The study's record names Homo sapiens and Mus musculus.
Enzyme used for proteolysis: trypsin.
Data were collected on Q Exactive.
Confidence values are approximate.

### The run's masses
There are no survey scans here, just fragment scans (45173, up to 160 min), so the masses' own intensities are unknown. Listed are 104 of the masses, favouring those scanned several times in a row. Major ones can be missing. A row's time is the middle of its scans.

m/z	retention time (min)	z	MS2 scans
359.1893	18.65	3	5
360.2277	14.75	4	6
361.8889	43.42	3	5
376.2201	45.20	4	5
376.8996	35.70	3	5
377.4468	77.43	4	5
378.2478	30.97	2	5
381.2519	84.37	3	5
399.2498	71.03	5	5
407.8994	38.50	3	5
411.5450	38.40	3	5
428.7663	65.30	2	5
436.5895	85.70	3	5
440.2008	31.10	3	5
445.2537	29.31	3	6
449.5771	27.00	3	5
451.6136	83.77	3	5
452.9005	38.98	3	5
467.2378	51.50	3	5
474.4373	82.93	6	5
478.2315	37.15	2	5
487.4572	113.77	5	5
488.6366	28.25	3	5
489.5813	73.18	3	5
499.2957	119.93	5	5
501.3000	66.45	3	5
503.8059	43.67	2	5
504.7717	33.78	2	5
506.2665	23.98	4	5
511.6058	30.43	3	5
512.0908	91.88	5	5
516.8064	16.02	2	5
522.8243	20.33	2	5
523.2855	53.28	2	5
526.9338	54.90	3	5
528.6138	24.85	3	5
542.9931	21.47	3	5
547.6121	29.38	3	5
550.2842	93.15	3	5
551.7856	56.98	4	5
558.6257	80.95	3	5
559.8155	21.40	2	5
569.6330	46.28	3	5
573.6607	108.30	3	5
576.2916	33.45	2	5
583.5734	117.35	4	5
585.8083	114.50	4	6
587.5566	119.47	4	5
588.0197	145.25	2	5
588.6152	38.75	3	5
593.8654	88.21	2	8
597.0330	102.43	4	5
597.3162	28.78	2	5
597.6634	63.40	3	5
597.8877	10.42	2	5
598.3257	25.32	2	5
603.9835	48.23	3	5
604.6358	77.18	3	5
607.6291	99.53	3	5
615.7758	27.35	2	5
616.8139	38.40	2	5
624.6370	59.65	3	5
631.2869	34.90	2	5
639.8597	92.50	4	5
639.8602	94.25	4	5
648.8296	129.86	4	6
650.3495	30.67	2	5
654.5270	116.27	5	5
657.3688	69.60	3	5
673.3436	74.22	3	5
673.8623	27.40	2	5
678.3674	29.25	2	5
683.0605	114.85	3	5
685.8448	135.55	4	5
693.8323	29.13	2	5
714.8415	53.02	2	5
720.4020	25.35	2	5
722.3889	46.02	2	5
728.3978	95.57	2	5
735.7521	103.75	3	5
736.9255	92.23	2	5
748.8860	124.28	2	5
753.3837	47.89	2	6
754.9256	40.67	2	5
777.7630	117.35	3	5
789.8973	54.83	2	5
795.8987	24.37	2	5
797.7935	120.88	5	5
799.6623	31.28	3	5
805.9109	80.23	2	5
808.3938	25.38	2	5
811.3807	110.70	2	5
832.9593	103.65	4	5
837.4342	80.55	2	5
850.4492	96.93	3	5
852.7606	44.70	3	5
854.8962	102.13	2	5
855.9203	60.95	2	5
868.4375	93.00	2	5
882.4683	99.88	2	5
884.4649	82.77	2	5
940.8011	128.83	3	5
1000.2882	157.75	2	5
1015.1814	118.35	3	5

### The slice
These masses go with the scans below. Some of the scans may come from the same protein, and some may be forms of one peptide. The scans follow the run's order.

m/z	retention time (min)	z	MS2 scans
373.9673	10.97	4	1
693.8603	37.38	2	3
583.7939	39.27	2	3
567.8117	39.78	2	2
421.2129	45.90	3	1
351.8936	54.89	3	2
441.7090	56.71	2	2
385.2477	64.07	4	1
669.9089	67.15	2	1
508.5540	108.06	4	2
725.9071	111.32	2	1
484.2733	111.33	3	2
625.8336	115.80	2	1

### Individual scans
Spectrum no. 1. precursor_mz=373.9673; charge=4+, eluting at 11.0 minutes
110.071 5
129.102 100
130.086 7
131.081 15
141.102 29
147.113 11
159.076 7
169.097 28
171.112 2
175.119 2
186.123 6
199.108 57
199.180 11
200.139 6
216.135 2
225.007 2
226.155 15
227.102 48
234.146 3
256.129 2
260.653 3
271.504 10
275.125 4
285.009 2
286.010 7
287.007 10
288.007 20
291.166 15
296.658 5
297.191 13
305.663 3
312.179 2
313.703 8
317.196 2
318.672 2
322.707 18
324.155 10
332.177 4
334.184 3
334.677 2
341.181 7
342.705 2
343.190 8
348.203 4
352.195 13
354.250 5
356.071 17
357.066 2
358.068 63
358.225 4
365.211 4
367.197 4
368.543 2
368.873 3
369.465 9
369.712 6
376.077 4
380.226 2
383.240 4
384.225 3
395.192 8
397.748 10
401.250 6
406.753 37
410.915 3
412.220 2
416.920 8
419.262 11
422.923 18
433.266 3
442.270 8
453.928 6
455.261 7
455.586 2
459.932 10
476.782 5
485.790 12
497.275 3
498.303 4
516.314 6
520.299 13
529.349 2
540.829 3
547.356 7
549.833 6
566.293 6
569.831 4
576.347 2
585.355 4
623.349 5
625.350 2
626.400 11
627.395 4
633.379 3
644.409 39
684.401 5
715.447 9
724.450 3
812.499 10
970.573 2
Sequence: PEPAKSAPAPKKGSK
P(correct): 99%
Ion assignments: 129.102 y1-H2O; 199.108 a2; 227.102 b2; 644.409 y6; 406.753 y8 2+; 141.102 int(PA-CO); 169.097 int(PA); 322.707 y6 2+; 422.923 y13 3+; 131.081 int(SA-CO); 226.155 int(PK); 291.166 y3; 297.191 int(PAK); 485.790 y10 2+; 419.262 y4; 626.400 y6-H2O; 147.113 y1; 812.499 y8; 271.504 y8 3+; 397.748 y8-H2O 2+; 324.155 b3; 715.447 y7; 369.465 prec-H2O 4+; 395.192 b4; 442.270 y9 2+; 313.703 y6-H2O 2+; 455.261 int(PAKSA); 341.181 b7 2+; 159.076 int(SA); 547.356 y5; 130.086 y1-NH3; 200.139 int(AK); 369.712 prec-NH3 4+; 549.833 y11 2+; 186.123 int(KG); 401.250 y4-H2O; 296.658 b6-H2O 2+; 476.782 y10-H2O 2+; 354.250 int(PKK); 585.355 y12 2+; 498.303 int(PKKGS); 367.197 a4; 358.225 y7 2+; 332.177 b7-H2O 2+; 305.663 b6 2+; 384.225 int(PAKS); 540.829 y11-H2O 2+; 234.146 y2; 433.266 y9-H2O 2+; 970.573 y10; 529.349 y5-H2O; 256.129 int(SAP); 216.135 y2-H2O; 576.347 y12-H2O 2+

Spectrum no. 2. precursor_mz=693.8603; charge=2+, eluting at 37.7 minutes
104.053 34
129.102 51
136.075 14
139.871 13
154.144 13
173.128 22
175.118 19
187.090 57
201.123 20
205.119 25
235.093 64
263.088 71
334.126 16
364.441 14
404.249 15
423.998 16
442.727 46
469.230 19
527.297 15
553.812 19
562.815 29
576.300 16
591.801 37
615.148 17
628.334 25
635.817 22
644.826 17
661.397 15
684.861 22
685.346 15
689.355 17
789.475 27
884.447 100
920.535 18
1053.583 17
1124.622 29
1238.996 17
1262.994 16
Sequence: MMATYKEKKASV
P(correct): 99%
Ion assignments: 263.088 b2; 235.093 a2; 591.801 b10 2+; 104.053 immonium M; 1124.622 y10; 562.815 y10 2+; 789.475 y7; 628.334 y11 2+; 205.119 y2; 684.861 prec-H2O 2+; 553.812 y10-H2O 2+; 1053.583 y9; 334.126 b3; 527.297 y9 2+; 685.346 prec-NH3 2+; 661.397 y6; 404.249 y4; 136.075 immonium Y

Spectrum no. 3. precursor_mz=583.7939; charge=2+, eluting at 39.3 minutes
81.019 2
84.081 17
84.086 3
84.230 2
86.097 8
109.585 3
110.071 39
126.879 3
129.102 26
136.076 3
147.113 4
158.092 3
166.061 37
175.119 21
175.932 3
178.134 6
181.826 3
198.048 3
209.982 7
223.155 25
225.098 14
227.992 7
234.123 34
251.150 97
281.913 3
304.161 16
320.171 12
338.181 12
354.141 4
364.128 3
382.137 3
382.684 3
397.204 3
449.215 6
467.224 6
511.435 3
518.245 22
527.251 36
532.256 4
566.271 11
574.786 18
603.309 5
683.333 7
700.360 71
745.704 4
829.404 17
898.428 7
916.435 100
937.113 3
Sequence: LHSEPGLEER
P(correct): 99%
Ion assignments: 916.435 y8; 251.150 b2; 700.360 y6; 110.071 immonium H; 527.251 y9 2+; 223.155 a2; 518.245 y9-H2O 2+; 175.119 y1; 574.786 prec-H2O 2+; 829.404 y7; 304.161 y2; 225.098 int(HS); 338.181 b3; 320.171 b3-H2O; 86.097 immonium L/I; 683.333 y6-NH3; 898.428 y8-H2O; 449.215 b4-H2O; 467.224 b4; 603.309 y5; 354.141 int(HSE); 158.092 y1-NH3; 397.204 int(EPGL)

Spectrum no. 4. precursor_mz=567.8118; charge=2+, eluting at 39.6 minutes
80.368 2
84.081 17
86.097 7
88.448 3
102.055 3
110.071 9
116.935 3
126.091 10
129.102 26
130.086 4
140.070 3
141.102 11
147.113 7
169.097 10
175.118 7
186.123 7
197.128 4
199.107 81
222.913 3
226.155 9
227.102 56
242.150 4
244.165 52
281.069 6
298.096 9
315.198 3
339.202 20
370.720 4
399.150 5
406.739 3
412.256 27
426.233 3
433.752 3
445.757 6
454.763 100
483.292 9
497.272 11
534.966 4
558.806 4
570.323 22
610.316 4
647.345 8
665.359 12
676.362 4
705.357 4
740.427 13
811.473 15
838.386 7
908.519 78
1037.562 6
Against scan 1, the neutral mass is about 358.23 Da lighter. The peaks in common include that scan's b2 and y1. Moved by the same mass, divided by the ion's charge: scan 1's y11 2+ to 370.720 (y7 2+ here).
Sequence: PEPAK[Acetyl]SAPAPK
P(correct): 99%
Ion assignments: 454.763 y9 2+; 199.107 a2; 908.519 y9; 227.102 b2; 244.165 y2; 412.256 y4; 129.102 y1-H2O; 570.323 y6; 339.202 int(PAK[Acetyl]); 84.081 immonium K-NH3; 811.473 y8; 740.427 y7; 141.102 int(PA-CO); 497.272 int(PAK[Acetyl]SA); 126.091 immonium K(ac)-NH3; 169.097 int(PA); 483.292 y5; 226.155 y2-H2O; 147.113 y1; 1037.562 y10; 445.757 y9-H2O 2+; 370.720 y7 2+; 242.150 y5 2+; 130.086 y1-NH3; 558.806 prec-H2O 2+; 705.357 b7-H2O; 315.198 y3; 426.233 int(PAK[Acetyl]S); 102.055 immonium E

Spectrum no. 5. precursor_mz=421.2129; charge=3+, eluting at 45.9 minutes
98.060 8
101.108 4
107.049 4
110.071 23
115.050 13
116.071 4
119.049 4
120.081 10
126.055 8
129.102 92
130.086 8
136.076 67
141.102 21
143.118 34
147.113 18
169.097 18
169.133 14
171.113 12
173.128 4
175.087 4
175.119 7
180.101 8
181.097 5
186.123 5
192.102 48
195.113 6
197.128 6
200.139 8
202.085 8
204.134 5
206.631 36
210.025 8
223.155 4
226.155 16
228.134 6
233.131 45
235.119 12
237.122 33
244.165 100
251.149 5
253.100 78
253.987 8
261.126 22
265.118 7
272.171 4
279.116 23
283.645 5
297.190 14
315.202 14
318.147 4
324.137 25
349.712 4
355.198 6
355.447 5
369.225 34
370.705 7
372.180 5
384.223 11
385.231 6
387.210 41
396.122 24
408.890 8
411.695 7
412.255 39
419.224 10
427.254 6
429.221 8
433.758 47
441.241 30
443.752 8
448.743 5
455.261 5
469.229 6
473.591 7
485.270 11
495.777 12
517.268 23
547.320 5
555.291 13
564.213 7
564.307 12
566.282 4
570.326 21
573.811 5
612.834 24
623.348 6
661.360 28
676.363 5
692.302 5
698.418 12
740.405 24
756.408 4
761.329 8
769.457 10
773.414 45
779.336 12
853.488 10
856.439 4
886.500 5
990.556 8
Against scan 4, the neutral mass is about 127.01 Da heavier. Shared peaks include scan 4's y1, y2, y3, y4 and y6.
Sequence: M[Oxidation]PEPAKSAPAPK plus a sodium ion in place of a proton (+21.982 Da), site not determined
P(correct): 90%
Ion assignments: 244.165 y2; 129.102 y1-H2O; 433.758 y9 2+; 412.255 y4; 206.631 y4 2+; 396.122 b3; 570.326 y6; 147.113 y1; 226.155 y2-H2O; 315.202 y3; 297.190 y3-H2O; 779.336 b7; 698.418 y7; 384.223 int(PAKS); 769.457 y8; 761.329 b7-H2O; 130.086 y1-NH3; 564.213 b5; 385.231 y8 2+; 181.097 b2-CH4SO; 692.302 b6; 455.261 int(PAKSA); 349.712 y7 2+; 101.108 immonium K

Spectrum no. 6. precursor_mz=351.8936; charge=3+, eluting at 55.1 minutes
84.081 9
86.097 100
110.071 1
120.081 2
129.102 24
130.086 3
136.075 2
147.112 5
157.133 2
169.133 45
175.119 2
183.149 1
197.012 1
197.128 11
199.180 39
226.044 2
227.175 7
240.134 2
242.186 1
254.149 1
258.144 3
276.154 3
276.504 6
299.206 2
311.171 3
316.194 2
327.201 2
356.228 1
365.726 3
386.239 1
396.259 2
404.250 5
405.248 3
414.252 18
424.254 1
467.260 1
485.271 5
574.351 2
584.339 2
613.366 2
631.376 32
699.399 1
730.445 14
Sequence: ILPVGGIKEK
P(correct): 99%
Ion assignments: 86.097 immonium L/I; 169.133 int(PV-CO); 199.180 a2; 631.376 y6; 129.102 y1-H2O; 414.252 y8 2+; 730.445 y7; 197.128 int(PV); 84.081 immonium K-NH3; 227.175 b2; 276.504 y8 3+; 404.250 y3; 147.112 y1; 130.086 y1-NH3; 258.144 y2-H2O; 405.248 y8-H2O 2+; 365.726 y7 2+; 311.171 int(PVGG); 276.154 y2; 299.206 int(GIK); 574.351 y5; 613.366 y6-H2O; 327.201 int(VGGI); 316.194 y6 2+; 356.228 int(GGIK); 242.186 int(IK); 254.149 int(PVG); 424.254 int(PVGGI); 386.239 y3-H2O

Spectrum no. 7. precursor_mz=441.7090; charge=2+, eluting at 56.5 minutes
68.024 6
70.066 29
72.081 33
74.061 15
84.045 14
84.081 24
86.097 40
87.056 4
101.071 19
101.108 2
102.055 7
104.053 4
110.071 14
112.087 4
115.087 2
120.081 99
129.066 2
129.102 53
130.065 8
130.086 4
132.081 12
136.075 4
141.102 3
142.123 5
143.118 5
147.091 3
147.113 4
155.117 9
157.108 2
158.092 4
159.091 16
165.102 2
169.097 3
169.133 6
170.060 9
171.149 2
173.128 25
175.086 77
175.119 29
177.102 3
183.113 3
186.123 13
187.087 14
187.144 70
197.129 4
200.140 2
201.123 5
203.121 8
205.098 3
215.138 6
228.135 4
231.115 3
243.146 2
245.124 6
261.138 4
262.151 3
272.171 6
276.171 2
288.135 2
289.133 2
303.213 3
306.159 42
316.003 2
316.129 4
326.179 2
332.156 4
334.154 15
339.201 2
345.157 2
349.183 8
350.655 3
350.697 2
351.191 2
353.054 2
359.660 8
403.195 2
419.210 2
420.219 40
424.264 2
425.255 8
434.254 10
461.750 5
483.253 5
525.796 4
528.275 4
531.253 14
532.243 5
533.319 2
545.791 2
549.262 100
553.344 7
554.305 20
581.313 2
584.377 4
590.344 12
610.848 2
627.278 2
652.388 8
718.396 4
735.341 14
Sequence: FWEASSR
P(correct): 99%
Ion assignments: 549.262 y5; 120.081 immonium F; 306.159 a2; 420.219 y4; 175.119 y1; 159.091 immonium W; 334.154 b2; 84.045 immonium E-H2O; 735.341 y6; 531.253 y5-H2O; 359.660 y6-NH3 2+; 349.183 y3; 102.055 immonium E; 245.124 y2-NH3; 158.092 y1-NH3; 332.156 y3-NH3; 112.087 immonium R-NH3; 262.151 y2; 157.108 y1-H2O; 403.195 y4-NH3

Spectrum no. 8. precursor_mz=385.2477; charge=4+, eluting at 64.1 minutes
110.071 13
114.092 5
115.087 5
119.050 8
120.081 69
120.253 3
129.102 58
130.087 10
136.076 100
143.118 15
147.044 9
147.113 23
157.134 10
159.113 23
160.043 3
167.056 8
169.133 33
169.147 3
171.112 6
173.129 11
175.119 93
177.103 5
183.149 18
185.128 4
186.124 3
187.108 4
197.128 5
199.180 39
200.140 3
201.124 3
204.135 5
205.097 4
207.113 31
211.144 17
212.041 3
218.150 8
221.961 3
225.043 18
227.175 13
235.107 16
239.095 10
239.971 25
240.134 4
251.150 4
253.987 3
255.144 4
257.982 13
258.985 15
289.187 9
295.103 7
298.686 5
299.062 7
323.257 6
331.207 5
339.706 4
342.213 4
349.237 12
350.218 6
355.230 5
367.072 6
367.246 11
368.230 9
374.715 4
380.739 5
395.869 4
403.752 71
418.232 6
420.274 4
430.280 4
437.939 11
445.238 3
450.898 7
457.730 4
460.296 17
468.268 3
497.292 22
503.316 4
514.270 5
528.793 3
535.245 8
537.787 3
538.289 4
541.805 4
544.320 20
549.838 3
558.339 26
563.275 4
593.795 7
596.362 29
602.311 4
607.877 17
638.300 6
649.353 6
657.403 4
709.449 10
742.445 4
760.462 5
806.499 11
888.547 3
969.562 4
Compared with scan 6, this peptide measures about 484.30 Da heavier. The peaks in common include scan 6's b2 and y1. Moved by the same mass, divided by the ion's charge: scan 6's y2 to 760.462 (y7 here), y3 to 888.547 (y8 here), y6 2+ to 558.339 (y11 2+ here), y7 2+ to 607.877 (y12 2+ here), y8 3+ to 437.939 (y13 3+ here).
Sequence: ILPVGGIKEKTIAAK
P(correct): 99%
Ion assignments: 129.102 y1-H2O; 199.180 a2; 558.339 y11 2+; 147.113 y1; 211.144 y6 3+; 607.877 y12 2+; 227.175 b2; 437.939 y13 3+; 130.087 y1-NH3; 289.187 y3; 218.150 y2; 760.462 y7; 380.739 y7 2+; 742.445 y7-H2O; 503.316 y5; 888.547 y8; 549.838 y11-NH3 2+; 200.140 y2-H2O; 201.124 y2-NH3
Apparently also in the isolation window: YALPLVGHRK, 3+, precursor 385.23. Ions: 235.107 b2; 497.292 y4; 596.362 y5; 709.449 y6; 806.499 y7

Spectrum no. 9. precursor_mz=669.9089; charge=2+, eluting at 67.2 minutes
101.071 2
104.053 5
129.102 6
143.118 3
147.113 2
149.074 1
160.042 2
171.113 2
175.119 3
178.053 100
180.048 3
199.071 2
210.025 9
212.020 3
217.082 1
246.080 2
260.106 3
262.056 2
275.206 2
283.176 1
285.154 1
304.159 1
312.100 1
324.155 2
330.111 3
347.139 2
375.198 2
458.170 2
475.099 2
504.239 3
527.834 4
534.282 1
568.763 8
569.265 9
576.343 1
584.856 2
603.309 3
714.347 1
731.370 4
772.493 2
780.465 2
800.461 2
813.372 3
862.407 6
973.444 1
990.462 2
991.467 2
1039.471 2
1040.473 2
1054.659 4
Sequence: GLNPGKAIAEIKK
P(correct): 90%
Ion assignments: 129.102 y1-H2O; 527.834 y10 2+; 1054.659 y10; 143.118 a2; 584.856 y11 2+; 171.113 b2; 275.206 y2; 147.113 y1; 772.493 y7; 576.343 y11-NH3 2+; 285.154 b3
Apparently also in the isolation window: ESMQMQVEAER, 2+, precursor 669.30. Ions: 175.119 y1; 217.082 b2; 304.159 y2; 375.198 y3; 504.239 y4; 603.309 y5; 731.370 y6; 862.407 y7; 990.462 y8

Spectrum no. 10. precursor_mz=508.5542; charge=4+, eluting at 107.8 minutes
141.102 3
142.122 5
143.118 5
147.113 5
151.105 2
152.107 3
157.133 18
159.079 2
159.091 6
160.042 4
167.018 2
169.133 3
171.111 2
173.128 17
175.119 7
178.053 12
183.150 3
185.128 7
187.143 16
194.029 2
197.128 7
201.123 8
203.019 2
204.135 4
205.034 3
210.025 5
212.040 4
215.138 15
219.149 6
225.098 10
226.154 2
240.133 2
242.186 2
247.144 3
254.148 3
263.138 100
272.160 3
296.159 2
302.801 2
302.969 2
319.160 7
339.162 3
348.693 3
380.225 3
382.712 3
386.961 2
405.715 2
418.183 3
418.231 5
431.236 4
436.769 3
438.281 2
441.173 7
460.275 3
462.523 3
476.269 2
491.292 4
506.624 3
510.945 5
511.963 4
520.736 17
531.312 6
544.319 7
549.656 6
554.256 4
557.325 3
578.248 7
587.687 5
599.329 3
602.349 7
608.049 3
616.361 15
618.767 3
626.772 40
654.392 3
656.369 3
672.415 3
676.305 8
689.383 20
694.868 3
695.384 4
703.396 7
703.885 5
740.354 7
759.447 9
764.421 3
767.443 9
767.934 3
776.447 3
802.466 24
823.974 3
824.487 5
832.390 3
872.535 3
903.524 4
Sequence: ALSLLKKEFELSKLQQR
P(correct): 99%
Ion assignments: 157.133 a2; 616.361 y15 3+; 767.443 y12 2+; 759.447 y6; 185.128 b2; 703.396 y11 2+; 544.319 y4; 175.119 y1; 549.656 y13 3+; 511.963 y12 3+; 431.236 y3; 380.225 y6 2+; 672.415 y5; 872.535 y7; 254.148 b3-H2O; 436.769 y7 2+; 462.523 y15 4+; 272.160 b3

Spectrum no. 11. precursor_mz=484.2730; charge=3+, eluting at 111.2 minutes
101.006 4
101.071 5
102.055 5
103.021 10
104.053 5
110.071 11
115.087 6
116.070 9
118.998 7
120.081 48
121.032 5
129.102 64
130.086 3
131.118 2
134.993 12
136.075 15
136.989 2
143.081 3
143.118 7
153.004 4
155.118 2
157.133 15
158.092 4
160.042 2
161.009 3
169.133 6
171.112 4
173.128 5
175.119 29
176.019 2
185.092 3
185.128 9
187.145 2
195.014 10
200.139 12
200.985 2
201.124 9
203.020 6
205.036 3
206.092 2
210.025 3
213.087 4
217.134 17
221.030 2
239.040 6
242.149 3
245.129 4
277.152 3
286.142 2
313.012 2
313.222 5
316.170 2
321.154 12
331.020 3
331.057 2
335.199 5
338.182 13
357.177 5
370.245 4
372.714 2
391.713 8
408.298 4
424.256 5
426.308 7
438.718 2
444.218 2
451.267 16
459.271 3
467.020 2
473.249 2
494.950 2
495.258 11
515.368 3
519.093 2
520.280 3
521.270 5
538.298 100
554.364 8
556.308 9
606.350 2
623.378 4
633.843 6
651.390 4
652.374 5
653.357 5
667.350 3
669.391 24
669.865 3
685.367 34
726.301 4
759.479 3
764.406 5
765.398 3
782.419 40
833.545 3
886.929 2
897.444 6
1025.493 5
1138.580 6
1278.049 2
Sequence: LAKLQDPFSLYR
P(correct): 99%
Ion assignments: 538.298 y4; 120.081 immonium F; 782.419 y6; 685.367 y5; 175.119 y1; 669.391 b6; 217.134 int(PF-CO); 451.267 y3; 157.133 a2; 136.075 immonium Y; 338.182 y2; 200.139 int(AK); 321.154 y2-NH3; 201.124 int(SL); 185.128 b2; 554.364 b5; 391.713 y6 2+; 426.308 b4; 897.444 y7; 1138.580 y9; 633.843 y10 2+; 764.406 y6-H2O; 521.270 y4-NH3; 357.177 int(LQD); 313.222 b3; 1025.493 y8; 173.128 int(SL-CO); 335.199 b6 2+; 101.071 immonium Q; 408.298 b4-H2O; 158.092 y1-NH3; 370.245 int(KLQ); 245.129 int(PF); 213.087 int(DP); 667.350 y5-H2O; 242.149 int(LQ); 765.398 y6-NH3; 185.092 int(DP-CO); 277.152 int(LY); 520.280 y4-H2O

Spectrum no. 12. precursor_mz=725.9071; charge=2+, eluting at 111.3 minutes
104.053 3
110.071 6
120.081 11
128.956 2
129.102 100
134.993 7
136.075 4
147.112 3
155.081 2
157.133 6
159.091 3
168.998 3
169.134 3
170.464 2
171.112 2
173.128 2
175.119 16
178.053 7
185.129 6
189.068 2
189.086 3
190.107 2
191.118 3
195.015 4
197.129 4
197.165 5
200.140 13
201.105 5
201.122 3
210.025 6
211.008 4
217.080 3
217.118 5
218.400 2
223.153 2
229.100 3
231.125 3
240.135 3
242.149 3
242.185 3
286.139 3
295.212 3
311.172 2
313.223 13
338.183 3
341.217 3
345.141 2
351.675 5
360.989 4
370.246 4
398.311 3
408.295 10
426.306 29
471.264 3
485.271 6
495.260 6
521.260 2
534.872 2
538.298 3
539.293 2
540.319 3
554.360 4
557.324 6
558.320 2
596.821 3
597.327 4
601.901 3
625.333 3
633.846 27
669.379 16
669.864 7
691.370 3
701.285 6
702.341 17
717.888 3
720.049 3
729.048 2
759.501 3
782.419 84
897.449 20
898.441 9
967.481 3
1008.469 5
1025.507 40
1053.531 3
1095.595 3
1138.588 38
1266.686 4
The same neutral mass as scan 11, in a different charge state and at about the same time. Recurring here: that scan's y1, y2, y4, y6, y7, y8, y9 and y10 2+.
Sequence: LAKLQDPFSLYR
P(correct): 99%
Ion assignments: 782.419 y6; 1025.507 y8; 1138.588 y9; 426.306 b4; 633.846 y10 2+; 897.449 y7; 175.119 y1; 200.140 int(AK); 313.223 b3; 120.081 immonium F; 408.295 b4-H2O; 157.133 a2; 185.129 b2; 557.324 b10 2+; 485.271 int(KLQD); 1008.469 y8-NH3; 136.075 immonium Y; 1266.686 y10; 554.360 b5; 370.246 int(KLQ); 242.149 int(LQ); 295.212 b3-H2O; 398.311 a4; 538.298 y4; 242.185 int(KL); 625.333 y10-NH3 2+; 201.122 int(SL); 338.183 y2; 173.128 int(SL-CO)

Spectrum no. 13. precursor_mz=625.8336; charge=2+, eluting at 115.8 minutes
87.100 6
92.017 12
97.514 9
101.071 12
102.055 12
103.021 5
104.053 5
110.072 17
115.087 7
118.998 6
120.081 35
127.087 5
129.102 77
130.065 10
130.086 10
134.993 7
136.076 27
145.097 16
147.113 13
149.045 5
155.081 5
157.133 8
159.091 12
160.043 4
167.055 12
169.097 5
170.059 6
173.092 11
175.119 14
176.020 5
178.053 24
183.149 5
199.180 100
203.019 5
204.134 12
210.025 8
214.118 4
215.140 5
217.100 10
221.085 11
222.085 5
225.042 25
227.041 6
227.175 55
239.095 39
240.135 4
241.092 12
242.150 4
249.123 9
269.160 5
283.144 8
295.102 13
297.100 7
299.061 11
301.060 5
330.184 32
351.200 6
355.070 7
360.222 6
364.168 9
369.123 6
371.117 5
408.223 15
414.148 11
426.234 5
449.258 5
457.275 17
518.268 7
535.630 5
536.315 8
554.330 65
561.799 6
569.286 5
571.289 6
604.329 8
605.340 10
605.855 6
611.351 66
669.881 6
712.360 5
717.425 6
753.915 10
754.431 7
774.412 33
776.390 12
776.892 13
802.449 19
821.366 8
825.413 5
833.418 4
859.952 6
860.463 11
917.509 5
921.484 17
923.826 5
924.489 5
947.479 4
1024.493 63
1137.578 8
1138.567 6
Sequence: ILCFYGPPGVGK
P(correct): 99%
Ion assignments: 199.180 a2; 129.102 y1-H2O; 611.351 y7; 554.330 y6; 1024.493 y10; 227.175 b2; 120.081 immonium F; 774.412 y8; 330.184 b3; 136.076 immonium Y; 457.275 y5; 921.484 y9; 408.223 int(PPGVG); 147.113 y1; 776.390 b7-H2O; 204.134 y2; 414.148 int(CFY); 130.086 y1-NH3; 217.100 int(LC); 364.168 int(LCF); 1137.578 y11; 351.200 int(PPGV); 360.222 y4; 127.087 int(GP-CO); 155.081 int(GP); 569.286 y11 2+; 214.118 int(GVG)

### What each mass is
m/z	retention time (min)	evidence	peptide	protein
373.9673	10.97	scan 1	PEPAKSAPAPKKGSK	H2BC12 (or a close relative)
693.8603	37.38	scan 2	MMATYKEKKASV	SDHB
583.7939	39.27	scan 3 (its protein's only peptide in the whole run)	LHSEPGLEER	MALSU1 (rests on one peptide)
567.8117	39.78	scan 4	PEPAK[Acetyl]SAPAPK	H2BC12 (or a close relative)
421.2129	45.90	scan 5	M[Oxidation]PEPAKSAPAPK with a sodium ion in place of a proton (+21.982 Da) (unlocalised)	H2BC12 (or a close relative)
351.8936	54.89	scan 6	ILPVGGIKEK	LONP1
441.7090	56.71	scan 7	FWEASSR	LONP1
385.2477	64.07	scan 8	ILPVGGIKEKTIAAK	LONP1
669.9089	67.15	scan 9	GLNPGKAIAEIKK	SDHB
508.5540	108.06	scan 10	ALSLLKKEFELSKLQQR	LONP1
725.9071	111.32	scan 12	LAKLQDPFSLYR	SDHB
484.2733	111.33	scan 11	LAKLQDPFSLYR	SDHB
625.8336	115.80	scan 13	ILCFYGPPGVGK	LONP1

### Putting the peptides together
- Scans 1, 4 and 5: 3 peptides of Histone H2B type 1-K (H2BC12, O60814). These scans cover residues 1-16 of its 126 residues. Each could also come from a close relative.
- Scans 2, 9, 11 and 12: 3 peptides of Succinate dehydrogenase [ubiquinone] iron-sulfur subunit, mitochondrial (SDHB, P21912). These scans cover residues 231-242 and 256-280 of its 280 residues.
- Scans 6, 7, 8, 10 and 13: 5 peptides of Lon protease homolog, mitochondrial (LONP1, P36776). These scans cover residues 68-74, 362-378, 518-529 and 889-903 of its 959 residues.